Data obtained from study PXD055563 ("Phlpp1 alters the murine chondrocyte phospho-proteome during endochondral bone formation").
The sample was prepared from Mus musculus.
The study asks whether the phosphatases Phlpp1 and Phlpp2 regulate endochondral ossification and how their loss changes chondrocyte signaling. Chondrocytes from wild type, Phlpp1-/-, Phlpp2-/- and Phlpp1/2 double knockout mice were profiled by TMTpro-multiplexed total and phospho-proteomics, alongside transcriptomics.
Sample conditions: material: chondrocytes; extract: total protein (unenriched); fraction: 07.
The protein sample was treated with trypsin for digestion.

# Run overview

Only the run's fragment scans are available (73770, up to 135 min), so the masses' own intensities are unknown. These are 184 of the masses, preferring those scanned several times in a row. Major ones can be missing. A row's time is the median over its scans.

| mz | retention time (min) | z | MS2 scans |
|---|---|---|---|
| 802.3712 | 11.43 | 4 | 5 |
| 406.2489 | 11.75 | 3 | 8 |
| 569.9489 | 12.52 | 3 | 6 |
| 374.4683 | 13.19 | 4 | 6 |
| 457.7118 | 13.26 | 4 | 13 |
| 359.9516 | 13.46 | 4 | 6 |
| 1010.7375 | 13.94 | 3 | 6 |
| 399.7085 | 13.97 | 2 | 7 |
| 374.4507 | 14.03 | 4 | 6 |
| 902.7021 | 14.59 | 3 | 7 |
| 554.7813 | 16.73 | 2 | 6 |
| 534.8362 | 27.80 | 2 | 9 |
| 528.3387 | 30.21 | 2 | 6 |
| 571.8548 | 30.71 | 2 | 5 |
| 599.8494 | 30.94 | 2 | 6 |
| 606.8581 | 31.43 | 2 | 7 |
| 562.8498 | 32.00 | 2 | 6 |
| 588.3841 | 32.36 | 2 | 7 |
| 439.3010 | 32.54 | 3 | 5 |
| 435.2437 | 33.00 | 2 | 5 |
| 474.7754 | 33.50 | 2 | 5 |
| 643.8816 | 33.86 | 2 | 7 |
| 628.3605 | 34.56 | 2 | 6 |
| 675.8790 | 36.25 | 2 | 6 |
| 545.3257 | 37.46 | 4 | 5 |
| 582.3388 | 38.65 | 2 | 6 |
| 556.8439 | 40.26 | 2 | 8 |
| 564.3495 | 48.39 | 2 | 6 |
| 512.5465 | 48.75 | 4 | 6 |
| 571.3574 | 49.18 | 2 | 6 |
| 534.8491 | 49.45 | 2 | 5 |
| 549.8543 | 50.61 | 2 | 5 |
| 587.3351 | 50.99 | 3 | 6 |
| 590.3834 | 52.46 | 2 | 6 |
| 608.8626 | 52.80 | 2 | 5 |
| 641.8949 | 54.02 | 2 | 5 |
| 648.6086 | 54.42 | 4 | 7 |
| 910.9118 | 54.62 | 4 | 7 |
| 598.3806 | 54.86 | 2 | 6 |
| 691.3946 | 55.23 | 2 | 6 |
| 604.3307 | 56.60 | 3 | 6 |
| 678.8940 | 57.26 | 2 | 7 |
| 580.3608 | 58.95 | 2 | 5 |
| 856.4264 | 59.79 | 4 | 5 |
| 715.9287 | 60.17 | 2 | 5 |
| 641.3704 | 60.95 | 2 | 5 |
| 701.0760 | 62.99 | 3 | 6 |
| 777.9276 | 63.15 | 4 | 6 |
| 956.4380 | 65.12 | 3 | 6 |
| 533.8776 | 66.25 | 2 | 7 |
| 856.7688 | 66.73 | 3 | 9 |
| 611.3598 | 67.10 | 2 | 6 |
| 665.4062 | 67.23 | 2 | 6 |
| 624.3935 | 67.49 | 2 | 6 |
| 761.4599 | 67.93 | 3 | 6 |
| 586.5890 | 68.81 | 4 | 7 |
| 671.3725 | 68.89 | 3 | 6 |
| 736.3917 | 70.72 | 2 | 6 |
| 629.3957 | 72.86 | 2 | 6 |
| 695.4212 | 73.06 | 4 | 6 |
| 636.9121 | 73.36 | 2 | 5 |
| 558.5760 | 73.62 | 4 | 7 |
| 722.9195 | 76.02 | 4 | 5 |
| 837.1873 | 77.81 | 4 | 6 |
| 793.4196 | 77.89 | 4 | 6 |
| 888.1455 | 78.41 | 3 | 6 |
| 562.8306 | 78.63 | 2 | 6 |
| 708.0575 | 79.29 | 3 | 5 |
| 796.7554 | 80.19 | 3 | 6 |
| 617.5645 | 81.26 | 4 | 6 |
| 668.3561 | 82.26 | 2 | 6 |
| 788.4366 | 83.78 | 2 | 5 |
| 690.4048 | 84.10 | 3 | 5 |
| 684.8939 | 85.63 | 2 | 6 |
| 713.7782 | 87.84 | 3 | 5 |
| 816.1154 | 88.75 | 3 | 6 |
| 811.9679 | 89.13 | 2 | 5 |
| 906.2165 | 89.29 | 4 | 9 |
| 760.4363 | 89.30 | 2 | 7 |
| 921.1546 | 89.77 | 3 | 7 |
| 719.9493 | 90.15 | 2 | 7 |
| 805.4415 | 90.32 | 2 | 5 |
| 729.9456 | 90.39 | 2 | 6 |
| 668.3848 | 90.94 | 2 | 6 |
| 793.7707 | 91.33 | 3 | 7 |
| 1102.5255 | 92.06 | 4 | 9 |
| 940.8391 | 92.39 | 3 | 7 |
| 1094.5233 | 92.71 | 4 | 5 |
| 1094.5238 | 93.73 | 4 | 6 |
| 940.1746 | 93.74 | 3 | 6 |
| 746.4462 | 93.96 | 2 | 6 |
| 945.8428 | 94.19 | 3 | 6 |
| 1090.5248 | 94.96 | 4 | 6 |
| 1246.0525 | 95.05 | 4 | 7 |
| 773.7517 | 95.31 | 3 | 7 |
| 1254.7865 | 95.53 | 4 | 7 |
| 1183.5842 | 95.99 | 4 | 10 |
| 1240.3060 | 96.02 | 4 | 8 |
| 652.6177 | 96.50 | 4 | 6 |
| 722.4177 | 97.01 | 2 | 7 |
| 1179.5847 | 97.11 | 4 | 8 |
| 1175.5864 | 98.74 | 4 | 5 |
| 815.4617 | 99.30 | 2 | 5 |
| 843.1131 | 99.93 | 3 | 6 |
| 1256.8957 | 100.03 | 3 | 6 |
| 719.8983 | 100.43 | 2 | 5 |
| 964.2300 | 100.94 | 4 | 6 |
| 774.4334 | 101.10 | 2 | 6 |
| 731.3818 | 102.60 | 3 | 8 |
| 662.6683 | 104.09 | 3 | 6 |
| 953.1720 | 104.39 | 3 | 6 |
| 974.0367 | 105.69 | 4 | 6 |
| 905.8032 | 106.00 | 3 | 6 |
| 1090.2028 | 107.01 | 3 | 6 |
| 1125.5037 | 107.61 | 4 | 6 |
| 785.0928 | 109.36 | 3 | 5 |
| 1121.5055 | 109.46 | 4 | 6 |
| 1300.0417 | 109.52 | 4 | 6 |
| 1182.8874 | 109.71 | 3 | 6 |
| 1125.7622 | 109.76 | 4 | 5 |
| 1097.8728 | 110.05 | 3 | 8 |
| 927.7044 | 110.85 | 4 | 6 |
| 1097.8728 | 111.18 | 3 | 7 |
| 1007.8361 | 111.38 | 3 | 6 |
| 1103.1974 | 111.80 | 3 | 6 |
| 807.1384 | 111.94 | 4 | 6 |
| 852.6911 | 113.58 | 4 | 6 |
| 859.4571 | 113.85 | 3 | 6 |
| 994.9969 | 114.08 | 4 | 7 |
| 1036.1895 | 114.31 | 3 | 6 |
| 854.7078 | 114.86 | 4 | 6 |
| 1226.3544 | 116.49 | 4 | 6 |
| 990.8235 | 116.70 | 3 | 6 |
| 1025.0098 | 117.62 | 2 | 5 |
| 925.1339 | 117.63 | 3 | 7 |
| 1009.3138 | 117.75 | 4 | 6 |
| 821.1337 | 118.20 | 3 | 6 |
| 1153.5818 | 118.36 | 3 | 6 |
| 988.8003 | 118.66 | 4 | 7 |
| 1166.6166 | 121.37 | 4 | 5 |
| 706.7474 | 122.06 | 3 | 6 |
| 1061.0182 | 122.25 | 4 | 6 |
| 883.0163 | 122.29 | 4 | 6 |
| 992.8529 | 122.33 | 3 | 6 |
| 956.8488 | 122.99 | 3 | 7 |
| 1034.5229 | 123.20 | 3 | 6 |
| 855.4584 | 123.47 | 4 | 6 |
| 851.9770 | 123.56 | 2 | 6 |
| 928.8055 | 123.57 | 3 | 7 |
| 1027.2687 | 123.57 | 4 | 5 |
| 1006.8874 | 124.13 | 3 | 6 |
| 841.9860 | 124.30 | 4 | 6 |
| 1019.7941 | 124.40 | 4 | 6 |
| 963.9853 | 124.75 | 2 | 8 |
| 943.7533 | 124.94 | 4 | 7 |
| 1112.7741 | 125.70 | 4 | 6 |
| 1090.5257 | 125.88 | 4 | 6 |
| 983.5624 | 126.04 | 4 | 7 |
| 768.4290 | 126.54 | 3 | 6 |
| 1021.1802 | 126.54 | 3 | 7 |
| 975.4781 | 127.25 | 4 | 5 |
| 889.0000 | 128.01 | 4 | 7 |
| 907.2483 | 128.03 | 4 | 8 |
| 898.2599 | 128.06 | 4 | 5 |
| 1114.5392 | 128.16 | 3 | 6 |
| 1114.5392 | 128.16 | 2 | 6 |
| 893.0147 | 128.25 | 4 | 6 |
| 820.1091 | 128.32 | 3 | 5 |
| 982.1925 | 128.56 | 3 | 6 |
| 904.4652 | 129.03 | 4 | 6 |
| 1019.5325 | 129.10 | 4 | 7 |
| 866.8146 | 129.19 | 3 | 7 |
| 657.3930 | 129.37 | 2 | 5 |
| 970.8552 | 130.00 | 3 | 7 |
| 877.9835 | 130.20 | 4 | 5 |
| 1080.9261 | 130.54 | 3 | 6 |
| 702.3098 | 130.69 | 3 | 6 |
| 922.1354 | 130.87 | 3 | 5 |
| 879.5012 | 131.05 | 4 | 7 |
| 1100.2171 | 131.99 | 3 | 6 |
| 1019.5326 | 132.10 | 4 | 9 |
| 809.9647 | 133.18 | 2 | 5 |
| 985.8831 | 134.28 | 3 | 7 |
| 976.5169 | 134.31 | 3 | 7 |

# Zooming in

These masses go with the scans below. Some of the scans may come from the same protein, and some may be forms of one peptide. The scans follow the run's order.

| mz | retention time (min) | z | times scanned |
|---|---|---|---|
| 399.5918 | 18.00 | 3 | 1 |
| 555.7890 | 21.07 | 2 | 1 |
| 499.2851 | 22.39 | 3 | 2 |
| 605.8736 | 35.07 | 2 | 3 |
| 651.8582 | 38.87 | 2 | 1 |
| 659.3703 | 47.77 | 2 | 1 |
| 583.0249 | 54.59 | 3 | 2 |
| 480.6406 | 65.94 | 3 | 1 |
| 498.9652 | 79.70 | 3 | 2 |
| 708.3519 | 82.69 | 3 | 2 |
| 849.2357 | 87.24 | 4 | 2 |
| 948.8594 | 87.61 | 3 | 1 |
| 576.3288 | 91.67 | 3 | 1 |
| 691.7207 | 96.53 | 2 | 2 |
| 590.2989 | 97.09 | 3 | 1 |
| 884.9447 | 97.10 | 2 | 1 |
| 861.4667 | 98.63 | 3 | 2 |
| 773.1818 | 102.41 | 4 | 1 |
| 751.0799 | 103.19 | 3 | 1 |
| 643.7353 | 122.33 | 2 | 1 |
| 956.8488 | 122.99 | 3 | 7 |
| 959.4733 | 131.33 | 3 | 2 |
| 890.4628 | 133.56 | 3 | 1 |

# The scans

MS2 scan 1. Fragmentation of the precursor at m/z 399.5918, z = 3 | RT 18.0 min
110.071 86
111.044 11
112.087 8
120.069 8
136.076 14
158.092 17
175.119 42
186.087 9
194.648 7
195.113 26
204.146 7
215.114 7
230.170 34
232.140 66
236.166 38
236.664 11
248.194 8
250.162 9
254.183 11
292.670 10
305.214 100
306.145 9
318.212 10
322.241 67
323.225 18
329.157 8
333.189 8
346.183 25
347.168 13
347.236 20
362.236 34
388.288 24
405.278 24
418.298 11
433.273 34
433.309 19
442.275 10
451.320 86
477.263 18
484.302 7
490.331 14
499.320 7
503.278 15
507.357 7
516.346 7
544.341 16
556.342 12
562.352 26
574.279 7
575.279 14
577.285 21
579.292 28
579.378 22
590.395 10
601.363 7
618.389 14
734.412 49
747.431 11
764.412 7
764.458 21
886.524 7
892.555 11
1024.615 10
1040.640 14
Assignment: no reliable match

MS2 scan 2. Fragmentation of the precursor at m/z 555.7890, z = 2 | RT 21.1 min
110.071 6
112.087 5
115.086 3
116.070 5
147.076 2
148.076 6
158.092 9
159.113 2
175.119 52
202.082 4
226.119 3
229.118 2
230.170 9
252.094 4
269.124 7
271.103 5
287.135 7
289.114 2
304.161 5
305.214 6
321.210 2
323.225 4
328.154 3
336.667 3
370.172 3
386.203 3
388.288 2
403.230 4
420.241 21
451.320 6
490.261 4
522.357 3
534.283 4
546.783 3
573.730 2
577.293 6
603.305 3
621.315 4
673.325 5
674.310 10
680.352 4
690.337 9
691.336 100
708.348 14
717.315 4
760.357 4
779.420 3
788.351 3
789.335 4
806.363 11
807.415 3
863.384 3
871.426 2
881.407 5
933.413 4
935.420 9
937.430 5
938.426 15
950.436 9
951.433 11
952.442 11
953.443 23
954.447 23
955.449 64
Assignment: [TMTpro]-N[Deamidated]NSSVER
P(correct): 99%
Peaks accounted for:
110.071 6 ?
112.087 5 Imm-R-NH3
115.086 3 ?
116.070 5 ?
147.076 2 ?
148.076 6 ?
158.092 9 y1-NH3
159.113 2 ?
175.119 52 y1
202.082 4 int NS
226.119 3 ?
229.118 2 int VE
230.170 9 ?
252.094 4 ?
269.124 7 ?
271.103 5 int NSS-H2O
287.135 7 y2-NH3
289.114 2 int NSS
304.161 5 y2
305.214 6 cleaved tag
321.210 2 ?
323.225 4 ?
328.154 3 ?
336.667 3 ?
370.172 3 ?
386.203 3 y3-NH3
388.288 2 ?
403.230 4 y3
420.241 21 b1
451.320 6 ?
490.261 4 y4
522.357 3 ?
534.283 4 b2
546.783 3 prec-H2O++
573.730 2 ?
577.293 6 y5
603.305 3 b3-H2O
621.315 4 b3
673.325 5 y6-H2O
674.310 10 y6-NH3
680.352 4 a4
690.337 9 b4-H2O
691.336 100 y6
708.348 14 b4
717.315 4 ?
760.357 4 ?
779.420 3 a5
788.351 3 ?
789.335 4 ?
806.363 11 ?
807.415 3 b5
863.384 3 ?
871.426 2 ?
881.407 5 ?
933.413 4 ?
935.420 9 ?
937.430 5 ?
938.426 15 ?
950.436 9 ?
951.433 11 ?
952.442 11 ?
953.443 23 ?
954.447 23 ?
955.449 64 ?

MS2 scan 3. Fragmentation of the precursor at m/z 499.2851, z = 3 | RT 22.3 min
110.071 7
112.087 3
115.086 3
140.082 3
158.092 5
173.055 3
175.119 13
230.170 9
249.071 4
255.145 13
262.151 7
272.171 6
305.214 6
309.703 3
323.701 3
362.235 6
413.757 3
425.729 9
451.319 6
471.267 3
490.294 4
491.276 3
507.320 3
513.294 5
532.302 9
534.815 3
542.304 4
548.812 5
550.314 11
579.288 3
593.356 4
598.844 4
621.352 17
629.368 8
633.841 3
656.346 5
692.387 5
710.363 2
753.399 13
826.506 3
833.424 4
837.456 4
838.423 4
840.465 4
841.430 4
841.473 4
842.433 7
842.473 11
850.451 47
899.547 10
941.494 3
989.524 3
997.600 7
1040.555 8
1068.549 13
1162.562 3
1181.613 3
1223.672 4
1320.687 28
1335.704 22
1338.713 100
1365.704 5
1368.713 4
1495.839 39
Assignment: [TMTpro]-GQRPPNAAQPR
P(correct): 99%
Peaks accounted for:
110.071 7 ?
112.087 3 Imm-R-NH3
115.086 3 ?
140.082 3 ?
158.092 5 y1-NH3
173.055 3 ?
175.119 13 y1
230.170 9 ?
249.071 4 ?
255.145 13 y2-NH3
262.151 7 ?
272.171 6 y2
305.214 6 cleaved tag
309.703 3 ?
323.701 3 b3++
362.235 6 b1
413.757 3 ?
425.729 9 y8++
451.319 6 ?
471.267 3 y4
490.294 4 b2
491.276 3 ?
507.320 3 ?
513.294 5 b7++
532.302 9 ?
534.815 3 ?
542.304 4 y5
548.812 5 b8++
550.314 11 ?
579.288 3 int PPNAAQ
593.356 4 ?
598.844 4 ?
621.352 17 ?
629.368 8 b3-NH3
633.841 3 ?
656.346 5 y6
692.387 5 ?
710.363 2 ?
753.399 13 y7
826.506 3 ?
833.424 4 y8-NH3
837.456 4 ?
838.423 4 ?
840.465 4 ?
841.430 4 ?
841.473 4 ?
842.433 7 ?
842.473 11 ?
850.451 47 y8
899.547 10 ?
941.494 3 ?
989.524 3 y9-NH3
997.600 7 ?
1040.555 8 ?
1068.549 13 ?
1162.562 3 ?
1181.613 3 ?
1223.672 4 ?
1320.687 28 ?
1335.704 22 ?
1338.713 100 ?
1365.704 5 ?
1368.713 4 ?
1495.839 39 prec

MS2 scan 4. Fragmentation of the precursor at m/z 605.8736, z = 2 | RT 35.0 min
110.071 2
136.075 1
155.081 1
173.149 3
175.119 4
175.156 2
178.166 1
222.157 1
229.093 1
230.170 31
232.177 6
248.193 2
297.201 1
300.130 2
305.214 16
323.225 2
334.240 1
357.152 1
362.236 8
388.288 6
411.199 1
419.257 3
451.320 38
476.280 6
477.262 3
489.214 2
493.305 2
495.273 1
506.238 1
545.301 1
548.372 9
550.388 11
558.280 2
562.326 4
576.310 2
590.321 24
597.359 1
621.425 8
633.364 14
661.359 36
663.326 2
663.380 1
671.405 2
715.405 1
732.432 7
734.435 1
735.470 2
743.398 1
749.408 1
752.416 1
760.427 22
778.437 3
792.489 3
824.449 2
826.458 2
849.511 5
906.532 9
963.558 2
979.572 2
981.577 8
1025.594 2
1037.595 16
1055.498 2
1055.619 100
Assignment: [TMTpro]-GGGNAVK[TMTpro]
P(correct): 99%
Peaks accounted for:
110.071 2 ?
136.075 1 ?
155.081 1 ?
173.149 3 ?
175.119 4 ?
175.156 2 ?
178.166 1 ?
222.157 1 ?
229.093 1 int GGN
230.170 31 ?
232.177 6 ?
248.193 2 ?
297.201 1 ?
300.130 2 int GGNA
305.214 16 cleaved tag
323.225 2 ?
334.240 1 a1
357.152 1 ?
362.236 8 b1
388.288 6 ?
411.199 1 ?
419.257 3 b2
451.320 38 y1
476.280 6 b3
477.262 3 ?
489.214 2 ?
493.305 2 ?
495.273 1 ?
506.238 1 ?
545.301 1 ?
548.372 9 ?
550.388 11 y2
558.280 2 ?
562.326 4 a4
576.310 2 ?
590.321 24 b4
597.359 1 prec-NH3++
621.425 8 y3
633.364 14 a5
661.359 36 b5
663.326 2 ?
663.380 1 ?
671.405 2 ?
715.405 1 ?
732.432 7 a6
734.435 1 ?
735.470 2 y4
743.398 1 b6-NH3
749.408 1 ?
752.416 1 ?
760.427 22 b6
778.437 3 ?
792.489 3 y5
824.449 2 ?
826.458 2 ?
849.511 5 y6
906.532 9 ?
963.558 2 ?
979.572 2 ?
981.577 8 ?
1025.594 2 ?
1037.595 16 ?
1055.498 2 ?
1055.619 100 ?

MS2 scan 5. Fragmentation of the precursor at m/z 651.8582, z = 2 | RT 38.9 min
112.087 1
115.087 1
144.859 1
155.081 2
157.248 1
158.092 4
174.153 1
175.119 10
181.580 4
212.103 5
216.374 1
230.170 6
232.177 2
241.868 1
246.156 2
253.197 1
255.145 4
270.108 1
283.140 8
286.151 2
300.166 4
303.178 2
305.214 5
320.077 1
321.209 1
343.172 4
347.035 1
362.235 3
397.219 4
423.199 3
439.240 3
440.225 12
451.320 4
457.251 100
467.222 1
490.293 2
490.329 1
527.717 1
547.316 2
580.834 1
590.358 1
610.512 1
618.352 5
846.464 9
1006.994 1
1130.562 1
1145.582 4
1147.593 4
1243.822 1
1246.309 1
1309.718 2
Assignment: [TMTpro]-GQGALDPGGAR
P(correct): 99%
Peaks accounted for:
112.087 1 Imm-R-NH3
115.087 1 ?
144.859 1 ?
155.081 2 int PG
157.248 1 ?
158.092 4 y1-NH3
174.153 1 ?
175.119 10 y1
181.580 4 ?
212.103 5 int PGG
216.374 1 ?
230.170 6 ?
232.177 2 ?
241.868 1 ?
246.156 2 y2
253.197 1 ?
255.145 4 ?
270.108 1 int DPG
283.140 8 int PGGA
286.151 2 y3-NH3
300.166 4 ?
303.178 2 y3
305.214 5 cleaved tag
320.077 1 ?
321.209 1 ?
343.172 4 y4-NH3
347.035 1 ?
362.235 3 b1
397.219 4 ?
423.199 3 ?
439.240 3 ?
440.225 12 y5-NH3
451.320 4 ?
457.251 100 y5
467.222 1 ?
490.293 2 b2
490.329 1 ?
527.717 1 ?
547.316 2 b3
580.834 1 ?
590.358 1 a4
610.512 1 ?
618.352 5 b4
846.464 9 b6
1006.994 1 ?
1130.562 1 ?
1145.582 4 ?
1147.593 4 ?
1243.822 1 ?
1246.309 1 ?
1309.718 2 ?

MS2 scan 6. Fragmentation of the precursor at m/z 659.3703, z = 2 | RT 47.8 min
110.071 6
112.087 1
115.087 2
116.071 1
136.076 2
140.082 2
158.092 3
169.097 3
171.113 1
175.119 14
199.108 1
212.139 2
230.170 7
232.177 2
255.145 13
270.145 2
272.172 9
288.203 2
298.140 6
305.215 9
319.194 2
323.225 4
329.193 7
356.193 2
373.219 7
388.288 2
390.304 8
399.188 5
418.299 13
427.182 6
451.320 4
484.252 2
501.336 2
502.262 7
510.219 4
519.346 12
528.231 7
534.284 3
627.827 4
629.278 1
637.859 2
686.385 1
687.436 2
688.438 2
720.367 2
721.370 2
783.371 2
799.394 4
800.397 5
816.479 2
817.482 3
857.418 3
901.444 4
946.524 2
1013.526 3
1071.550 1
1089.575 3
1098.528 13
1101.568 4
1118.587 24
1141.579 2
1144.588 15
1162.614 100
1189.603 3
Assignment: [TMTpro]-ITPAEETPR
P(correct): 99%
Peaks accounted for:
110.071 6 ?
112.087 1 Imm-R-NH3
115.087 2 ?
116.071 1 ?
136.076 2 ?
140.082 2 ?
158.092 3 y1-NH3
169.097 3 ?
171.113 1 ?
175.119 14 y1
199.108 1 ?
212.139 2 ?
230.170 7 ?
232.177 2 ?
255.145 13 y2-NH3
270.145 2 int TPA
272.172 9 y2
288.203 2 ?
298.140 6 int PAE
305.215 9 cleaved tag
319.194 2 ?
323.225 4 ?
329.193 7 ?
356.193 2 y3-NH3
373.219 7 y3
388.288 2 ?
390.304 8 a1
399.188 5 int TPAE
418.299 13 b1
427.182 6 int PAEE
451.320 4 ?
484.252 2 y4-H2O
501.336 2 b2-H2O
502.262 7 y4
510.219 4 ?
519.346 12 b2
528.231 7 int PAEET
534.284 3 ?
627.827 4 ?
629.278 1 ?
637.859 2 ?
686.385 1 ?
687.436 2 b4
688.438 2 ?
720.367 2 ?
721.370 2 ?
783.371 2 ?
799.394 4 y7
800.397 5 ?
816.479 2 b5
817.482 3 ?
857.418 3 ?
901.444 4 ?
946.524 2 ?
1013.526 3 ?
1071.550 1 ?
1089.575 3 ?
1098.528 13 ?
1101.568 4 ?
1118.587 24 ?
1141.579 2 ?
1144.588 15 ?
1162.614 100 ?
1189.603 3 ?

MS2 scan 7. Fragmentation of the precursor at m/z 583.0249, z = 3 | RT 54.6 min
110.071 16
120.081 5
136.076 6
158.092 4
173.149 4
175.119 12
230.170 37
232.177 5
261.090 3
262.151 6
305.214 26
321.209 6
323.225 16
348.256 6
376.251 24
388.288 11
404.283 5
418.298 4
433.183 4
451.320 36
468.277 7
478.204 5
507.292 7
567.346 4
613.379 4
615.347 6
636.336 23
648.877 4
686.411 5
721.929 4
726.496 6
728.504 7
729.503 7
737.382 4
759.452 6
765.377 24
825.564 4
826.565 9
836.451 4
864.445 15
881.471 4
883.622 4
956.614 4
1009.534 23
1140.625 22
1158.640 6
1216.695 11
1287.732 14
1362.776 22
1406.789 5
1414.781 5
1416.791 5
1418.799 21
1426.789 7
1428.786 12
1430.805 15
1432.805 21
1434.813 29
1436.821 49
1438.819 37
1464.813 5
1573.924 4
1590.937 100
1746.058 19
Assignment: [TMTpro]-AMEEVK[TMTpro]K[TMTpro]
P(correct): 99%
Peaks accounted for:
110.071 16 ?
120.081 5 ?
136.076 6 ?
158.092 4 ?
173.149 4 ?
175.119 12 ?
230.170 37 ?
232.177 5 ?
261.090 3 ?
262.151 6 ?
305.214 26 cleaved tag
321.209 6 ?
323.225 16 ?
348.256 6 a1
376.251 24 b1
388.288 11 ?
404.283 5 ?
418.298 4 ?
433.183 4 ?
451.320 36 y1
468.277 7 ?
478.204 5 ?
507.292 7 b2
567.346 4 ?
613.379 4 ?
615.347 6 ?
636.336 23 b3
648.877 4 b6++
686.411 5 y6++
721.929 4 ?
726.496 6 ?
728.504 7 ?
729.503 7 ?
737.382 4 a4
759.452 6 ?
765.377 24 b4
825.564 4 ?
826.565 9 ?
836.451 4 a5
864.445 15 b5
881.471 4 ?
883.622 4 y2
956.614 4 ?
1009.534 23 ?
1140.625 22 ?
1158.640 6 ?
1216.695 11 ?
1287.732 14 ?
1362.776 22 ?
1406.789 5 ?
1414.781 5 ?
1416.791 5 ?
1418.799 21 ?
1426.789 7 ?
1428.786 12 ?
1430.805 15 ?
1432.805 21 ?
1434.813 29 ?
1436.821 49 ?
1438.819 37 ?
1464.813 5 ?
1573.924 4 ?
1590.937 100 ?
1746.058 19 ?

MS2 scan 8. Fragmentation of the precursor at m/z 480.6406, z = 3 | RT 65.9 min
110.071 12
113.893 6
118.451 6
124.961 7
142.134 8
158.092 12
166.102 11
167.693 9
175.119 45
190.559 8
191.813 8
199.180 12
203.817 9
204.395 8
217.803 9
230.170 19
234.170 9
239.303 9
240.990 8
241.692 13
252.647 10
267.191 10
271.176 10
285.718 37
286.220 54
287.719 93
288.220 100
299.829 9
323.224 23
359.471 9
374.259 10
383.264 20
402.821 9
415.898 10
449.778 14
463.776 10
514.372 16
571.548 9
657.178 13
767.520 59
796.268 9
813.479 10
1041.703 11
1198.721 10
Assignment: unknown

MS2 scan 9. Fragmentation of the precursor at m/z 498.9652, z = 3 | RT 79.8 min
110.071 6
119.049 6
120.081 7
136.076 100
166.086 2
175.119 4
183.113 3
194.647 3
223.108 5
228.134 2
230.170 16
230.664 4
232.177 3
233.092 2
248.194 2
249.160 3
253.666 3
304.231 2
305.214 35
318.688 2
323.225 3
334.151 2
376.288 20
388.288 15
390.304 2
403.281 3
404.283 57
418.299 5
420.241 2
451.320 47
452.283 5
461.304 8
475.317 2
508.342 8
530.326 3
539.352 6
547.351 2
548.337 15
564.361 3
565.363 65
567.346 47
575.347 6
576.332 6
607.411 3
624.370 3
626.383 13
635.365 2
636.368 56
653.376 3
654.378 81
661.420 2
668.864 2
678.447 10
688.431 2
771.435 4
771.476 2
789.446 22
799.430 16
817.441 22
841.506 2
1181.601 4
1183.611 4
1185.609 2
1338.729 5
Assignment: [TMTpro]-VYSYLNK[TMTpro]
P(correct): 99%
Peaks accounted for:
110.071 6 ?
119.049 6 ?
120.081 7 ?
136.076 100 Imm-Y
166.086 2 ?
175.119 4 ?
183.113 3 ?
194.647 3 ?
223.108 5 ?
228.134 2 int LN
230.170 16 ?
230.664 4 ?
232.177 3 ?
233.092 2 ?
248.194 2 ?
249.160 3 ?
253.666 3 ?
304.231 2 ?
305.214 35 cleaved tag
318.688 2 ?
323.225 3 ?
334.151 2 ?
376.288 20 a1
388.288 15 ?
390.304 2 ?
403.281 3 ?
404.283 57 b1
418.299 5 ?
420.241 2 ?
451.320 47 y1
452.283 5 ?
461.304 8 ?
475.317 2 ?
508.342 8 ?
530.326 3 ?
539.352 6 a2
547.351 2 y2-H2O
548.337 15 y2-NH3
564.361 3 ?
565.363 65 y2
567.346 47 b2
575.347 6 ?
576.332 6 ?
607.411 3 ?
624.370 3 ?
626.383 13 a3
635.365 2 ?
636.368 56 b3-H2O
653.376 3 ?
654.378 81 b3
661.420 2 y3-NH3
668.864 2 ?
678.447 10 y3
688.431 2 ?
771.435 4 ?
771.476 2 ?
789.446 22 a4
799.430 16 b4-H2O
817.441 22 b4
841.506 2 y4
1181.601 4 ?
1183.611 4 ?
1185.609 2 ?
1338.729 5 ?

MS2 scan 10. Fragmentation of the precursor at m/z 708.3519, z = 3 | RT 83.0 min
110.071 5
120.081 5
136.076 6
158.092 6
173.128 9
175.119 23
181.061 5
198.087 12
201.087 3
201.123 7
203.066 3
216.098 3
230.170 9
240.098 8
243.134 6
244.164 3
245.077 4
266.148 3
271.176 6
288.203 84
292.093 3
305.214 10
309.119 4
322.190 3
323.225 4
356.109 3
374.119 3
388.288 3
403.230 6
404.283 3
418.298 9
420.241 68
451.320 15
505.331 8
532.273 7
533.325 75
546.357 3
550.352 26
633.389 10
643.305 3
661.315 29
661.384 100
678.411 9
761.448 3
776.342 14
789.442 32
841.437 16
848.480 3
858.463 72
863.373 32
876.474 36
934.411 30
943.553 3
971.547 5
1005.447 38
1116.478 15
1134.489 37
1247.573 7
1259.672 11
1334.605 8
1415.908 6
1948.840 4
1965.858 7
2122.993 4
Assignment: [TMTpro]-DLQQSIEAASDEEDLR
P(correct): 99%
Peaks accounted for:
110.071 5 ?
120.081 5 ?
136.076 6 ?
158.092 6 y1-NH3
173.128 9 int SI-CO
175.119 23 y1
181.061 5 ?
198.087 12 int QS-H2O
201.087 3 int EA
201.123 7 int SI
203.066 3 int SD
216.098 3 int QS
230.170 9 ?
240.098 8 ?
243.134 6 int IE
244.164 3 ?
245.077 4 int DE
266.148 3 ?
271.176 6 y2-NH3
288.203 84 y2
292.093 3 ?
305.214 10 cleaved tag
309.119 4 ?
322.190 3 ?
323.225 4 ?
356.109 3 int DEE-H2O
374.119 3 int DEE
388.288 3 ?
403.230 6 y3
404.283 3 ?
418.298 9 ?
420.241 68 b1
451.320 15 ?
505.331 8 a2
532.273 7 y4
533.325 75 b2
546.357 3 ?
550.352 26 ?
633.389 10 a3
643.305 3 y5-H2O
661.315 29 y5
661.384 100 b3
678.411 9 ?
761.448 3 a4
776.342 14 y6
789.442 32 b4
841.437 16 ?
848.480 3 a5
858.463 72 b5-H2O
863.373 32 y7
876.474 36 b5
934.411 30 y8
943.553 3 ?
971.547 5 b6-H2O
1005.447 38 y9
1116.478 15 y10-H2O
1134.489 37 y10
1247.573 7 y11
1259.672 11 ?
1334.605 8 y12
1415.908 6 ?
1948.840 4 ?
1965.858 7 ?
2122.993 4 ?

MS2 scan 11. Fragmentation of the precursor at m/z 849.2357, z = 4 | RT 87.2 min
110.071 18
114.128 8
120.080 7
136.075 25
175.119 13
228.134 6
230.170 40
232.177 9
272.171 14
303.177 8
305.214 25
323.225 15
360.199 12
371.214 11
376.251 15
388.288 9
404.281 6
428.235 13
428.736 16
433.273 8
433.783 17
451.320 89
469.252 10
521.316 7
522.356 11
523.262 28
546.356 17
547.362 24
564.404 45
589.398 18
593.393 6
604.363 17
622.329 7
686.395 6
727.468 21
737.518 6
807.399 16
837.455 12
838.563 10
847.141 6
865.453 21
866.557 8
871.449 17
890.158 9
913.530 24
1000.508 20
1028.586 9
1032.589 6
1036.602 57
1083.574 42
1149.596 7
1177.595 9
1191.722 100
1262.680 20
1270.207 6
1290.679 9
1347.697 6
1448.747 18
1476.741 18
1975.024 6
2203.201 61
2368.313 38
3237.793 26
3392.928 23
Assignment: [TMTpro]-K[TMTpro]EPLDPSQRPLGEPSAGLGEYLK[TMTpro]
P(correct): 90%
Peaks accounted for:
110.071 18 ?
114.128 8 ?
120.080 7 ?
136.075 25 Imm-Y
175.119 13 ?
228.134 6 int GLG
230.170 40 ?
232.177 9 ?
272.171 14 ?
303.177 8 ?
305.214 25 cleaved tag
323.225 15 ?
360.199 12 ?
371.214 11 ?
376.251 15 ?
388.288 9 ?
404.281 6 ?
428.235 13 ?
428.736 16 ?
433.273 8 ?
433.783 17 b2++
451.320 89 y1
469.252 10 int PSQR
521.316 7 ?
522.356 11 ?
523.262 28 ?
546.356 17 ?
547.362 24 ?
564.404 45 y2
589.398 18 ?
593.393 6 ?
604.363 17 ?
622.329 7 ?
686.395 6 ?
727.468 21 y3
737.518 6 b1
807.399 16 ?
837.455 12 ?
838.563 10 a2
847.141 6 ?
865.453 21 ?
866.557 8 b2
871.449 17 ?
890.158 9 ?
913.530 24 y5
1000.508 20 ?
1028.586 9 b13++
1032.589 6 ?
1036.602 57 ?
1083.574 42 ?
1149.596 7 ?
1177.595 9 ?
1191.722 100 b5
1262.680 20 ?
1270.207 6 ?
1290.679 9 ?
1347.697 6 ?
1448.747 18 ?
1476.741 18 ?
1975.024 6 ?
2203.201 61 y18
2368.313 38 b17
3237.793 26 ?
3392.928 23 ?

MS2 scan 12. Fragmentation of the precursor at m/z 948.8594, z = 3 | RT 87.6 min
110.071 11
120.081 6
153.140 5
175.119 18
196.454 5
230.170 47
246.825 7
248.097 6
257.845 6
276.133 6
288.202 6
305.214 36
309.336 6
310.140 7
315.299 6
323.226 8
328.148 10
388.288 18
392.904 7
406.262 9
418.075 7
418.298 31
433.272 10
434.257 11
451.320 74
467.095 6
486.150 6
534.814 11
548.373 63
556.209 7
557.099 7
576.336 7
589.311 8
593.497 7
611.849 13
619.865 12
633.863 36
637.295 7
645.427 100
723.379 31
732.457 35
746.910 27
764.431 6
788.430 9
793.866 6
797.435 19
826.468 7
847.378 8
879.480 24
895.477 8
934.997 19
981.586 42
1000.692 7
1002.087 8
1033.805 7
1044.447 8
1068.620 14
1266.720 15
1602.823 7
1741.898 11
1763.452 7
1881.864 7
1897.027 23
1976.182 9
Assignment: [TMTpro]-EK[TMTpro]DSPTPETFQMLSPPK[TMTpro]
P(correct): 99%
Peaks accounted for:
110.071 11 ?
120.081 6 Imm-F
153.140 5 ?
175.119 18 ?
196.454 5 ?
230.170 47 ?
246.825 7 ?
248.097 6 ?
257.845 6 ?
276.133 6 int FQ
288.202 6 ?
305.214 36 cleaved tag
309.336 6 ?
310.140 7 int TPE-H2O
315.299 6 ?
323.226 8 ?
328.148 10 int TPE
388.288 18 ?
392.904 7 ?
406.262 9 a1
418.075 7 ?
418.298 31 ?
433.272 10 ?
434.257 11 b1
451.320 74 y1
467.095 6 ?
486.150 6 ?
534.814 11 b4++
548.373 63 y2
556.209 7 ?
557.099 7 ?
576.336 7 ?
589.311 8 ?
593.497 7 ?
611.849 13 ?
619.865 12 ?
633.863 36 b6++
637.295 7 ?
645.427 100 y3
723.379 31 ?
732.457 35 y4
746.910 27 b8++
764.431 6 ?
788.430 9 b9-H2O++
793.866 6 ?
797.435 19 b9++
826.468 7 ?
847.378 8 ?
879.480 24 ?
895.477 8 ?
934.997 19 b11++
981.586 42 b3
1000.692 7 ?
1002.087 8 ?
1033.805 7 ?
1044.447 8 ?
1068.620 14 b4
1266.720 15 b6
1602.823 7 ?
1741.898 11 ?
1763.452 7 ?
1881.864 7 ?
1897.027 23 ?
1976.182 9 ?

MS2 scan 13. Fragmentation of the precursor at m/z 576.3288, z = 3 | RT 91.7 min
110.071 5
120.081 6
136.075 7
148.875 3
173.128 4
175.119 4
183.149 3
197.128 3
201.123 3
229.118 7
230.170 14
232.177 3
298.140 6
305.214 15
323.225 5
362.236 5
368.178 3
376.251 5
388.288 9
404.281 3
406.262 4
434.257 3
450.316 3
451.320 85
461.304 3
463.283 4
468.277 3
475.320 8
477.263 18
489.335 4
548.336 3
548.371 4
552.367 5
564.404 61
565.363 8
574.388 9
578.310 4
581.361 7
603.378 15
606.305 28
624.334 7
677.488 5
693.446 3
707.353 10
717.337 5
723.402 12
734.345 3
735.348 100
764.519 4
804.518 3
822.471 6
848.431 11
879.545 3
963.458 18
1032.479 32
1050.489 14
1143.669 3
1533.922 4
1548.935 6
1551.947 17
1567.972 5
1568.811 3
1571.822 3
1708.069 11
Assignment: [TMTpro]-GDEELDSLIK[TMTpro]
P(correct): 99%
Peaks accounted for:
110.071 5 ?
120.081 6 ?
136.075 7 ?
148.875 3 ?
173.128 4 int SL-CO
175.119 4 ?
183.149 3 ?
197.128 3 ?
201.123 3 int SL
229.118 7 int LD
230.170 14 ?
232.177 3 ?
298.140 6 ?
305.214 15 cleaved tag
323.225 5 ?
362.236 5 b1
368.178 3 ?
376.251 5 ?
388.288 9 ?
404.281 3 ?
406.262 4 ?
434.257 3 ?
450.316 3 ?
451.320 85 y1
461.304 3 ?
463.283 4 ?
468.277 3 ?
475.320 8 ?
477.263 18 b2
489.335 4 ?
548.336 3 ?
548.371 4 ?
552.367 5 ?
564.404 61 y2
565.363 8 ?
574.388 9 ?
578.310 4 a3
581.361 7 ?
603.378 15 ?
606.305 28 b3
624.334 7 ?
677.488 5 y3
693.446 3 ?
707.353 10 a4
717.337 5 b4-H2O
723.402 12 ?
734.345 3 ?
735.348 100 b4
764.519 4 y4
804.518 3 ?
822.471 6 ?
848.431 11 b5
879.545 3 y5
963.458 18 b6
1032.479 32 b7-H2O
1050.489 14 b7
1143.669 3 ?
1533.922 4 ?
1548.935 6 ?
1551.947 17 ?
1567.972 5 ?
1568.811 3 ?
1571.822 3 ?
1708.069 11 ?

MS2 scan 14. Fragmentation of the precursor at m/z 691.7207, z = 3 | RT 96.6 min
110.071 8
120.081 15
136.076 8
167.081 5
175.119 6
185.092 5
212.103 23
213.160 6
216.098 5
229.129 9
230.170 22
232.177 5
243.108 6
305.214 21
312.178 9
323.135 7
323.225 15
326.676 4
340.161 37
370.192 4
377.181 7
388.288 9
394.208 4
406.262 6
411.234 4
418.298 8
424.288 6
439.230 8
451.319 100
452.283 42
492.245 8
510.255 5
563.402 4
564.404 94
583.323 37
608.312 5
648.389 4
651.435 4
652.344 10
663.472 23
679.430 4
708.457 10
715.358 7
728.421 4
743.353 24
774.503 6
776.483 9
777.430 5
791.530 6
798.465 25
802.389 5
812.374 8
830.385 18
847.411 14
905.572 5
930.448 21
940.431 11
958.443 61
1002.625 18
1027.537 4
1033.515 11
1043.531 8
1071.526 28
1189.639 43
Assignment: [TMTpro]-FMC[Carbamidomethyl]SQLPNQVLK[TMTpro]
P(correct): 99%
Peaks accounted for:
110.071 8 ?
120.081 15 Imm-F
136.076 8 ?
167.081 5 ?
175.119 6 ?
185.092 5 ?
212.103 23 int PN
213.160 6 int VL
216.098 5 int SQ
229.129 9 ?
230.170 22 ?
232.177 5 ?
243.108 6 int NQ
305.214 21 cleaved tag
312.178 9 ?
323.135 7 ?
323.225 15 ?
326.676 4 ?
340.161 37 int PNQ
370.192 4 ?
377.181 7 ?
388.288 9 ?
394.208 4 ?
406.262 6 ?
411.234 4 ?
418.298 8 ?
424.288 6 a1
439.230 8 int PNQV
451.319 100 y1
452.283 42 b1
492.245 8 ?
510.255 5 ?
563.402 4 ?
564.404 94 y2
583.323 37 b2
608.312 5 ?
648.389 4 ?
651.435 4 ?
652.344 10 ?
663.472 23 y3
679.430 4 ?
708.457 10 ?
715.358 7 a3
728.421 4 ?
743.353 24 b3
774.503 6 y4-NH3
776.483 9 ?
777.430 5 ?
791.530 6 y4
798.465 25 ?
802.389 5 a4
812.374 8 b4-H2O
830.385 18 b4
847.411 14 ?
905.572 5 y5
930.448 21 a5
940.431 11 b5-H2O
958.443 61 b5
1002.625 18 y6
1027.537 4 ?
1033.515 11 ?
1043.531 8 a6
1071.526 28 b6
1189.639 43 ?

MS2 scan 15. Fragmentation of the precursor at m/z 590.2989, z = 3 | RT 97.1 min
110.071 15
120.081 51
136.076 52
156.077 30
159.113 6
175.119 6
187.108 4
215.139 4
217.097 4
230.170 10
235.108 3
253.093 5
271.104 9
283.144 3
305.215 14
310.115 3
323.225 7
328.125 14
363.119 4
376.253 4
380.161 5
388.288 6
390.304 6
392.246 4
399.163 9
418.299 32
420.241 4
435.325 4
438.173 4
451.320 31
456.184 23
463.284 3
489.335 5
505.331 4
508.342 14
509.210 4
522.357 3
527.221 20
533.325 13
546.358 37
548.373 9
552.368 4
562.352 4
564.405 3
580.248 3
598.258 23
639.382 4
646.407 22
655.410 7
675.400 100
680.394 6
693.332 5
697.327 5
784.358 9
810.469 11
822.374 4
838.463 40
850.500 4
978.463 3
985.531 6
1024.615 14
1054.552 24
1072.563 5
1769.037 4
Assignment: [TMTpro]-LQEYFSVAAGAGDH
P(correct): 99%
Peaks accounted for:
110.071 15 Imm-H
120.081 51 Imm-F
136.076 52 Imm-Y
156.077 30 y1
159.113 6 int SV-CO
175.119 6 ?
187.108 4 int SV
215.139 4 ?
217.097 4 int FS-H2O
230.170 10 ?
235.108 3 int FS
253.093 5 y2-H2O
271.104 9 y2
283.144 3 ?
305.215 14 cleaved tag
310.115 3 y3-H2O
323.225 7 ?
328.125 14 y3
363.119 4 ?
376.253 4 ?
380.161 5 ?
388.288 6 ?
390.304 6 a1
392.246 4 ?
399.163 9 y4
418.299 32 b1
420.241 4 ?
435.325 4 ?
438.173 4 y5-H2O
451.320 31 ?
456.184 23 y5
463.284 3 ?
489.335 5 ?
505.331 4 ?
508.342 14 ?
509.210 4 y6-H2O
522.357 3 ?
527.221 20 y6
533.325 13 ?
546.358 37 b2
548.373 9 ?
552.368 4 ?
562.352 4 ?
564.405 3 ?
580.248 3 y7-H2O
598.258 23 y7
639.382 4 ?
646.407 22 ?
655.410 7 ?
675.400 100 b3
680.394 6 ?
693.332 5 ?
697.327 5 y8
784.358 9 y9
810.469 11 a4
822.374 4 ?
838.463 40 b4
850.500 4 ?
978.463 3 ?
985.531 6 b5
1024.615 14 ?
1054.552 24 b6-H2O
1072.563 5 b6
1769.037 4 ?

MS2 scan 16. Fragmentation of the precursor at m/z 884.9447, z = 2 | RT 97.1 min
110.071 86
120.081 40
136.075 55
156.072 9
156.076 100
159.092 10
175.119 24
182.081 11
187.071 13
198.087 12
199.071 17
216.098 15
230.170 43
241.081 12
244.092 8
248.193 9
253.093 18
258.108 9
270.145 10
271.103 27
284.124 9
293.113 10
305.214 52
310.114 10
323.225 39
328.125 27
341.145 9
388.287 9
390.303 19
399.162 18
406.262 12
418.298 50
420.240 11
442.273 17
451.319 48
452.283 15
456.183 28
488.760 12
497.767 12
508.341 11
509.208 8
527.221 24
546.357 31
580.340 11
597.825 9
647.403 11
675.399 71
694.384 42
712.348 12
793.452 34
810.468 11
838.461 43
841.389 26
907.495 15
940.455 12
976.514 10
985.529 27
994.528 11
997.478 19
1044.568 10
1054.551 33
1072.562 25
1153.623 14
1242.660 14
Same neutral mass as scan 15, at another charge and at about the same time. The peaks in common include scan 15's b5, b6, y1, y2, y3, y4, y5 and y6.
Assignment: [TMTpro]-LQEYFSVAAGAGDH
P(correct): 99%
Peaks accounted for:
110.071 86 Imm-H
120.081 40 Imm-F
136.075 55 Imm-Y
156.072 9 ?
156.076 100 y1
159.092 10 ?
175.119 24 ?
182.081 11 ?
187.071 13 ?
198.087 12 ?
199.071 17 ?
216.098 15 ?
230.170 43 ?
241.081 12 ?
244.092 8 int AGD
248.193 9 ?
253.093 18 y2-H2O
258.108 9 int QE
270.145 10 ?
271.103 27 y2
284.124 9 ?
293.113 10 int EY
305.214 52 cleaved tag
310.114 10 y3-H2O
323.225 39 ?
328.125 27 y3
341.145 9 ?
388.287 9 ?
390.303 19 a1
399.162 18 y4
406.262 12 ?
418.298 50 b1
420.240 11 ?
442.273 17 ?
451.319 48 ?
452.283 15 ?
456.183 28 y5
488.760 12 ?
497.767 12 ?
508.341 11 ?
509.208 8 y6-H2O
527.221 24 y6
546.357 31 b2
580.340 11 ?
597.825 9 ?
647.403 11 a3
675.399 71 b3
694.384 42 ?
712.348 12 ?
793.452 34 ?
810.468 11 a4
838.461 43 b4
841.389 26 ?
907.495 15 ?
940.455 12 ?
976.514 10 ?
985.529 27 b5
994.528 11 ?
997.478 19 ?
1044.568 10 a6
1054.551 33 b6-H2O
1072.562 25 b6
1153.623 14 b7-H2O
1242.660 14 b8

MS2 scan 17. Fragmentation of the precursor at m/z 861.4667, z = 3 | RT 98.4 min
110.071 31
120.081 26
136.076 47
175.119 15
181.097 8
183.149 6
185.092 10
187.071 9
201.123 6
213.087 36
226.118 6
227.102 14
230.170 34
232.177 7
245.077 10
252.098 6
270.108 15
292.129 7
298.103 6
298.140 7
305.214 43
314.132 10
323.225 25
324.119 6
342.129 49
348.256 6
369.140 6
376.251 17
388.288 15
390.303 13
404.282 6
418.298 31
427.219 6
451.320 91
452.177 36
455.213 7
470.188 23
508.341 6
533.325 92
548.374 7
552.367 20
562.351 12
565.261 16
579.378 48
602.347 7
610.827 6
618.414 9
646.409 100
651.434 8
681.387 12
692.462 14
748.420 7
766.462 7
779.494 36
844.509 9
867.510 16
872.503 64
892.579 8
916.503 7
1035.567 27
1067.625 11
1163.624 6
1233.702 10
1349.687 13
Assignment: [TMTpro]-IDLPEYQGEPDEISIQK[TMTpro]
P(correct): 99%
Peaks accounted for:
110.071 31 ?
120.081 26 ?
136.076 47 Imm-Y
175.119 15 ?
181.097 8 ?
183.149 6 ?
185.092 10 int PD-CO
187.071 9 int GE
201.123 6 int IS
213.087 36 int PD
226.118 6 ?
227.102 14 int PE
230.170 34 ?
232.177 7 ?
245.077 10 int DE
252.098 6 ?
270.108 15 ?
292.129 7 int YQ
298.103 6 ?
298.140 7 ?
305.214 43 cleaved tag
314.132 10 ?
323.225 25 ?
324.119 6 int EPD-H2O
342.129 49 int EPD
348.256 6 ?
369.140 6 ?
376.251 17 ?
388.288 15 ?
390.303 13 a1
404.282 6 ?
418.298 31 b1
427.219 6 ?
451.320 91 y1
452.177 36 ?
455.213 7 int DLPE
470.188 23 ?
508.341 6 ?
533.325 92 b2
548.374 7 ?
552.367 20 ?
562.351 12 y2-NH3
565.261 16 ?
579.378 48 y2
602.347 7 ?
610.827 6 ?
618.414 9 a3
646.409 100 b3
651.434 8 ?
681.387 12 ?
692.462 14 y3
748.420 7 ?
766.462 7 ?
779.494 36 y4
844.509 9 a5
867.510 16 ?
872.503 64 b5
892.579 8 y5
916.503 7 ?
1035.567 27 b6
1067.625 11 ?
1163.624 6 b7
1233.702 10 y8
1349.687 13 b9

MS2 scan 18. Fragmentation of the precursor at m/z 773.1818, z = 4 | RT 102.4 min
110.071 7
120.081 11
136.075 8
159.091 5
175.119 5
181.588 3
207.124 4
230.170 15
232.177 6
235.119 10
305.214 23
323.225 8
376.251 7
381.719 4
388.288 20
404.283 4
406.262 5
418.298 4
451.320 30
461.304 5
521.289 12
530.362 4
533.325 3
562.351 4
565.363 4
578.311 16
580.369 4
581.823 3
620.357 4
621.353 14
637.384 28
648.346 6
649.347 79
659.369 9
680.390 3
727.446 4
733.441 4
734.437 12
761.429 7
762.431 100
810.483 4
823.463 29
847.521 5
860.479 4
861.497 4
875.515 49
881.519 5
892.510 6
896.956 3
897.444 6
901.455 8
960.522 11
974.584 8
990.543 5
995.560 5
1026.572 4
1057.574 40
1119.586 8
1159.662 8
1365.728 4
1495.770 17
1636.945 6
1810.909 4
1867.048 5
Assignment: [TMTpro]-TDGALLVNAM[Oxidation]FFK[TMTpro]PHWGEK[TMTpro]
P(correct): 75%
Peaks accounted for:
110.071 7 Imm-H
120.081 11 Imm-F
136.075 8 ?
159.091 5 Imm-W
175.119 5 ?
181.588 3 ?
207.124 4 int PH-CO
230.170 15 ?
232.177 6 ?
235.119 10 int PH
305.214 23 cleaved tag
323.225 8 ?
376.251 7 ?
381.719 4 ?
388.288 20 ?
404.283 4 ?
406.262 5 b1
418.298 4 ?
451.320 30 y1
461.304 5 ?
521.289 12 b2
530.362 4 int K[TMTpro]P
533.325 3 ?
562.351 4 y2-H2O
565.363 4 ?
578.311 16 b3
580.369 4 ?
581.823 3 ?
620.357 4 y3-NH3
621.353 14 a4
637.384 28 y3
648.346 6 ?
649.347 79 b4
659.369 9 ?
680.390 3 ?
727.446 4 int FFK[TMTpro]
733.441 4 ?
734.437 12 a5
761.429 7 ?
762.431 100 b5
810.483 4 ?
823.463 29 y4
847.521 5 a6
860.479 4 ?
861.497 4 ?
875.515 49 b6
881.519 5 ?
892.510 6 y9++
896.956 3 ?
897.444 6 ?
901.455 8 ?
960.522 11 y5
974.584 8 b7
990.543 5 ?
995.560 5 ?
1026.572 4 ?
1057.574 40 y6
1119.586 8 ?
1159.662 8 b9
1365.728 4 ?
1495.770 17 ?
1636.945 6 y8
1810.909 4 ?
1867.048 5 y10-CH4SO

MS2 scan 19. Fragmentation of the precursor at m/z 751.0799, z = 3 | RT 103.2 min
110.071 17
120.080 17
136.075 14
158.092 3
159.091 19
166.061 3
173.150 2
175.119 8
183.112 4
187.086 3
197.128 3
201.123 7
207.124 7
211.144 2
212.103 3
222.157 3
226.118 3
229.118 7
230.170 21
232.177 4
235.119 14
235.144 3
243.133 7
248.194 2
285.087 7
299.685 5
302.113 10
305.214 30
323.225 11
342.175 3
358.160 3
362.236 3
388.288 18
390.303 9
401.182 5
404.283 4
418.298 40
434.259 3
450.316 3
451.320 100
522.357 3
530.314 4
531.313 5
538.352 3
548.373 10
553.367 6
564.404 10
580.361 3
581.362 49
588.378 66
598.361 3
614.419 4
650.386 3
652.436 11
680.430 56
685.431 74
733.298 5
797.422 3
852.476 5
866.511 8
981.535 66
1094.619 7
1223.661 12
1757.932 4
Assignment: [TMTpro]-LYVWDLEVEDPHK[TMTpro]
P(correct): 99%
Peaks accounted for:
110.071 17 Imm-H
120.080 17 ?
136.075 14 Imm-Y
158.092 3 ?
159.091 19 Imm-W
166.061 3 ?
173.150 2 ?
175.119 8 ?
183.112 4 ?
187.086 3 ?
197.128 3 ?
201.123 7 int DL-CO
207.124 7 int PH-CO
211.144 2 ?
212.103 3 ?
222.157 3 ?
226.118 3 ?
229.118 7 int DL
230.170 21 ?
232.177 4 ?
235.119 14 int PH
235.144 3 ?
243.133 7 int LE
248.194 2 ?
285.087 7 ?
299.685 5 ?
302.113 10 int WD
305.214 30 cleaved tag
323.225 11 ?
342.175 3 ?
358.160 3 int DLE
362.236 3 ?
388.288 18 ?
390.303 9 a1
401.182 5 int VWD
404.283 4 ?
418.298 40 b1
434.259 3 ?
450.316 3 ?
451.320 100 y1
522.357 3 ?
530.314 4 ?
531.313 5 ?
538.352 3 ?
548.373 10 ?
553.367 6 a2
564.404 10 ?
580.361 3 ?
581.362 49 b2
588.378 66 y2
598.361 3 ?
614.419 4 ?
650.386 3 ?
652.436 11 a3
680.430 56 b3
685.431 74 y3
733.298 5 ?
797.422 3 ?
852.476 5 ?
866.511 8 b4
981.535 66 b5
1094.619 7 b6
1223.661 12 b7
1757.932 4 ?

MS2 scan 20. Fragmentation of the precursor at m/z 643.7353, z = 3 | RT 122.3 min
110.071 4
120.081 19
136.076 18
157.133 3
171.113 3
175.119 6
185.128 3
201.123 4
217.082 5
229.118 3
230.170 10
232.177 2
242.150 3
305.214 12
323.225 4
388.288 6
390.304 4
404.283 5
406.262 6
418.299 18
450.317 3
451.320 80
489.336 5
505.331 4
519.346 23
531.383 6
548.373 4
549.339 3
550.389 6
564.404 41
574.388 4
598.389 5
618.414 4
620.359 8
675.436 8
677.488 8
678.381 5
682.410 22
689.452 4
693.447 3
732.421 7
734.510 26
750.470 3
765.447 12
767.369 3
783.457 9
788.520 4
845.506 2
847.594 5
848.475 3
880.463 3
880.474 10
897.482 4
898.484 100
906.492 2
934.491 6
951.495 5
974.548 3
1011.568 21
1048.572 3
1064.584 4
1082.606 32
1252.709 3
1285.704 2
Assignment: [TMTpro]-TLYTDIAIGLLK[TMTpro]
P(correct): 99%
Peaks accounted for:
110.071 4 ?
120.081 19 ?
136.076 18 Imm-Y
157.133 3 int IA-CO
171.113 3 int IG
175.119 6 ?
185.128 3 int IA
201.123 4 int DI-CO
217.082 5 int TD
229.118 3 int DI
230.170 10 ?
232.177 2 ?
242.150 3 int AIG
305.214 12 cleaved tag
323.225 4 ?
388.288 6 ?
390.304 4 ?
404.283 5 ?
406.262 6 b1
418.299 18 ?
450.317 3 ?
451.320 80 y1
489.336 5 ?
505.331 4 ?
519.346 23 b2
531.383 6 ?
548.373 4 ?
549.339 3 ?
550.389 6 ?
564.404 41 y2
574.388 4 ?
598.389 5 ?
618.414 4 ?
620.359 8 ?
675.436 8 ?
677.488 8 y3
678.381 5 ?
682.410 22 b3
689.452 4 ?
693.447 3 ?
732.421 7 ?
734.510 26 y4
750.470 3 ?
765.447 12 b4-H2O
767.369 3 ?
783.457 9 b4
788.520 4 ?
845.506 2 ?
847.594 5 y5
848.475 3 ?
880.463 3 ?
880.474 10 b5-H2O
897.482 4 ?
898.484 100 b5
906.492 2 ?
934.491 6 ?
951.495 5 ?
974.548 3 ?
1011.568 21 b6
1048.572 3 ?
1064.584 4 ?
1082.606 32 b7
1252.709 3 b9
1285.704 2 ?

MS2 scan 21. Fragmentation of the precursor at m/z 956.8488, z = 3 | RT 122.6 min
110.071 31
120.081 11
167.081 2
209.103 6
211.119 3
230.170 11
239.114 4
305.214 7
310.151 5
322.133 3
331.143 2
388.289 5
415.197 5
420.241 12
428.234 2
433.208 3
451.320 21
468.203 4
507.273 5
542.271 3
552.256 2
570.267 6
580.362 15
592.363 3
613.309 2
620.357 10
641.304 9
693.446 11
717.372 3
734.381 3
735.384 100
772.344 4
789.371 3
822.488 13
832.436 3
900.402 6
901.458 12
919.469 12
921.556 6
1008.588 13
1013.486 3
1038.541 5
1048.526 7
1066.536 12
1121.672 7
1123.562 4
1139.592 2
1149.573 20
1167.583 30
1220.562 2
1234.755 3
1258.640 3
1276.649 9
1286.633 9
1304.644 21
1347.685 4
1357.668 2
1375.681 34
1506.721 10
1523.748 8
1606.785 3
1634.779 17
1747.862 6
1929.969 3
Assignment: [TMTpro]-DSLDPSFTHAMQLLSVEIEK[TMTpro]
P(correct): 99%
Peaks accounted for:
110.071 31 Imm-H
120.081 11 Imm-F
167.081 2 ?
209.103 6 int HA
211.119 3 int TH-CO
230.170 11 ?
239.114 4 int TH
305.214 7 cleaved tag
310.151 5 int THA
322.133 3 ?
331.143 2 int AMQ
388.289 5 ?
415.197 5 ?
420.241 12 b1
428.234 2 ?
433.208 3 int PSFT
451.320 21 y1
468.203 4 int HAMQ
507.273 5 b2
542.271 3 ?
552.256 2 ?
570.267 6 int PSFTH
580.362 15 y2
592.363 3 a3
613.309 2 ?
620.357 10 b3
641.304 9 int PSFTHA
693.446 11 y3
717.372 3 b4-H2O
734.381 3 ?
735.384 100 b4
772.344 4 ?
789.371 3 ?
822.488 13 y4
832.436 3 b5
900.402 6 ?
901.458 12 b6-H2O
919.469 12 b6
921.556 6 y5
1008.588 13 y6
1013.486 3 ?
1038.541 5 a7
1048.526 7 b7-H2O
1066.536 12 b7
1121.672 7 y7
1123.562 4 ?
1139.592 2 a8
1149.573 20 b8-H2O
1167.583 30 b8
1220.562 2 ?
1234.755 3 y8
1258.640 3 ?
1276.649 9 a9
1286.633 9 b9-H2O
1304.644 21 b9
1347.685 4 a10
1357.668 2 b10-H2O
1375.681 34 b10
1506.721 10 b11
1523.748 8 ?
1606.785 3 a12
1634.779 17 b12
1747.862 6 b13
1929.969 3 b15-H2O

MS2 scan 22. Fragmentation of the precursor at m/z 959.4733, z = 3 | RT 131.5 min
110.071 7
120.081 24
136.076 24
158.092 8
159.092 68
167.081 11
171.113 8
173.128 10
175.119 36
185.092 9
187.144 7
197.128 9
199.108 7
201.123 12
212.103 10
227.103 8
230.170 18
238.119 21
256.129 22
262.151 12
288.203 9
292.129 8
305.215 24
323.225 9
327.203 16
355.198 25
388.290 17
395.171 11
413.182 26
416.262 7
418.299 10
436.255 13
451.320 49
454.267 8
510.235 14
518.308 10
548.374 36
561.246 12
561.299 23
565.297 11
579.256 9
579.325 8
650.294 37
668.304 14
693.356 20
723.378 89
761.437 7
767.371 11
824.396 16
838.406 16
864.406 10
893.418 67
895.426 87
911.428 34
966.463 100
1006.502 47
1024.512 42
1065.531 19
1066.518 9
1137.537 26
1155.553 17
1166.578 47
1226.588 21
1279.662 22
Assignment: [TMTpro]-MEQMSLMALADTIATTSTDIGESR
P(correct): 99%
Peaks accounted for:
110.071 7 ?
120.081 24 ?
136.076 24 ?
158.092 8 y1-NH3
159.092 68 ?
167.081 11 ?
171.113 8 ?
173.128 10 ?
175.119 36 y1
185.092 9 ?
187.144 7 ?
197.128 9 ?
199.108 7 ?
201.123 12 ?
212.103 10 ?
227.103 8 ?
230.170 18 ?
238.119 21 ?
256.129 22 ?
262.151 12 y2
288.203 9 ?
292.129 8 ?
305.215 24 cleaved tag
323.225 9 ?
327.203 16 ?
355.198 25 ?
388.290 17 ?
395.171 11 ?
413.182 26 ?
416.262 7 ?
418.299 10 ?
436.255 13 b1
451.320 49 ?
454.267 8 ?
510.235 14 ?
518.308 10 ?
548.374 36 ?
561.246 12 ?
561.299 23 y5
565.297 11 b2
579.256 9 ?
579.325 8 ?
650.294 37 ?
668.304 14 ?
693.356 20 b3
723.378 89 ?
761.437 7 ?
767.371 11 ?
824.396 16 b4
838.406 16 ?
864.406 10 y8
893.418 67 b5-H2O
895.426 87 ?
911.428 34 b5
966.463 100 ?
1006.502 47 b6-H2O
1024.512 42 b6
1065.531 19 ?
1066.518 9 ?
1137.537 26 y11
1155.553 17 b7
1166.578 47 ?
1226.588 21 b8
1279.662 22 ?

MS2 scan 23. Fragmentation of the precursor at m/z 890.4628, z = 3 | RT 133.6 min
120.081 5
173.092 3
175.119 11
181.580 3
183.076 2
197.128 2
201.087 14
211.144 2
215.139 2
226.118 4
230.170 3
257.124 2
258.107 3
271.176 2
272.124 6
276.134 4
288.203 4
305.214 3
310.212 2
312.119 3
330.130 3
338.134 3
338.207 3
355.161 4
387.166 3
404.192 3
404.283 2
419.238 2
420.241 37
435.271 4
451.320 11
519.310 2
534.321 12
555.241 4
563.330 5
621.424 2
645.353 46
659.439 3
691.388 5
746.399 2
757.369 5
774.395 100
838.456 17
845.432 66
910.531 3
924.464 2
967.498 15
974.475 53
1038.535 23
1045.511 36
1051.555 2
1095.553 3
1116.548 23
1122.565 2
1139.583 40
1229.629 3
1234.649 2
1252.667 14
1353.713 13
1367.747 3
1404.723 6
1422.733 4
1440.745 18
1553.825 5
Assignment: [TMTpro]-DPQEAEAALSTLTAEFQQFLR
P(correct): 99%
Peaks accounted for:
120.081 5 Imm-F
173.092 3 int TA
175.119 11 y1
181.580 3 ?
183.076 2 int EA-H2O
197.128 2 int TL-H2O
201.087 14 int EA
211.144 2 ?
215.139 2 int TL
226.118 4 int PQ
230.170 3 ?
257.124 2 int QQ
258.107 3 int QE
271.176 2 y2-NH3
272.124 6 int AEA
276.134 4 int FQ
288.203 4 y2
305.214 3 cleaved tag
310.212 2 ?
312.119 3 int EAE-H2O
330.130 3 int EAE
338.134 3 ?
338.207 3 ?
355.161 4 int PQE
387.166 3 ?
404.192 3 int FQQ
404.283 2 ?
419.238 2 ?
420.241 37 b1
435.271 4 y3
451.320 11 ?
519.310 2 ?
534.321 12 ?
555.241 4 int PQEAE
563.330 5 y4
621.424 2 ?
645.353 46 b3
659.439 3 ?
691.388 5 y5
746.399 2 a4
757.369 5 b4-NH3
774.395 100 b4
838.456 17 y6
845.432 66 b5
910.531 3 ?
924.464 2 ?
967.498 15 y7
974.475 53 b6
1038.535 23 y8
1045.511 36 b7
1051.555 2 ?
1095.553 3 ?
1116.548 23 b8
1122.565 2 y9-NH3
1139.583 40 y9
1229.629 3 b9
1234.649 2 y10-H2O
1252.667 14 y10
1353.713 13 y11
1367.747 3 ?
1404.723 6 ?
1422.733 4 y12-H2O
1440.745 18 y12
1553.825 5 y13

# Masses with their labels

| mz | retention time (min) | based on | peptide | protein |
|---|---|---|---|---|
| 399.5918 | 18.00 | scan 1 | not assigned | - |
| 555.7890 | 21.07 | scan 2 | [TMTpro]-N[Deamidated]NSSVER | Cdkn2aip |
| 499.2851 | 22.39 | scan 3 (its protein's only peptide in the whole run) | [TMTpro]-GQRPPNAAQPR | Samtor (rests on one peptide) |
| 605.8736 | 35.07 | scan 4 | [TMTpro]-GGGNAVK[TMTpro] | Pin4 |
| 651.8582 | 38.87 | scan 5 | [TMTpro]-GQGALDPGGAR | Cbx8 |
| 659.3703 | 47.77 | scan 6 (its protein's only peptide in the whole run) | [TMTpro]-ITPAEETPR | Chlsn (rests on one peptide) |
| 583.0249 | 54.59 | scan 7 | [TMTpro]-AMEEVK[TMTpro]K[TMTpro] | Khdrbs1 |
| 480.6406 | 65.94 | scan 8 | not assigned | - |
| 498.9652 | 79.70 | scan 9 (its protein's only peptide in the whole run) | [TMTpro]-VYSYLNK[TMTpro] | Npc2 (rests on one peptide) |
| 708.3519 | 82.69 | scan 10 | [TMTpro]-DLQQSIEAASDEEDLR | Pacsin3 |
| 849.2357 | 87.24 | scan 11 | [TMTpro]-K[TMTpro]EPLDPSQRPLGEPSAGLGEYLK[TMTpro] | Cbx8 |
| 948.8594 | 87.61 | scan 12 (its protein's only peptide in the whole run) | [TMTpro]-EK[TMTpro]DSPTPETFQMLSPPK[TMTpro] | Plod2 (rests on one peptide) |
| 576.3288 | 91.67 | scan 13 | [TMTpro]-GDEELDSLIK[TMTpro] | H2az1 (or a close relative) |
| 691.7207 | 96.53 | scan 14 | [TMTpro]-FMC[Carbamidomethyl]SQLPNQVLK[TMTpro] | Ehd4 |
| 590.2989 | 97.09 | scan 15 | [TMTpro]-LQEYFSVAAGAGDH | Itpa |
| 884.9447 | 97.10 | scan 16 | [TMTpro]-LQEYFSVAAGAGDH | Itpa |
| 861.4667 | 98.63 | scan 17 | [TMTpro]-IDLPEYQGEPDEISIQK[TMTpro] | Itpa |
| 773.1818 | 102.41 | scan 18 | [TMTpro]-TDGALLVNAM[Oxidation]FFK[TMTpro]PHWGEK[TMTpro] (uncertain) | - |
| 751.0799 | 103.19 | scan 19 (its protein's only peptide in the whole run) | [TMTpro]-LYVWDLEVEDPHK[TMTpro] | Eed (rests on one peptide) |
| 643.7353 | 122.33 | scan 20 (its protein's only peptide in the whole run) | [TMTpro]-TLYTDIAIGLLK[TMTpro] | Dhx35 (rests on one peptide) |
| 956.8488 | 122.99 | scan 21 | [TMTpro]-DSLDPSFTHAMQLLSVEIEK[TMTpro] | Khdrbs1 |
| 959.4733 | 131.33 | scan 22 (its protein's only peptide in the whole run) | [TMTpro]-MEQMSLMALADTIATTSTDIGESR | Dmxl1 (rests on one peptide) |
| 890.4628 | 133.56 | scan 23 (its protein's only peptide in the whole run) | [TMTpro]-DPQEAEAALSTLTAEFQQFLR | Pigo (rests on one peptide) |

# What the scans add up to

- Scans 5 and 11: 2 peptides of Chromobox protein homolog 8 (Cbx8, Q9QXV1). These scans cover residues 178-200 and 269-279 of its 362 residues.
- Scans 7 and 21: 2 peptides of KH domain-containing, RNA-binding, signal transduction-associated protein 1 (Khdrbs1, Q60749). These scans cover residues 112-131 and 247-253 of its 443 residues.
- Scans 15, 16 and 17: 2 peptides of Inosine triphosphate pyrophosphatase (Itpa, Q9D892). These scans cover residues 40-56 and 185-198 of its 198 residues.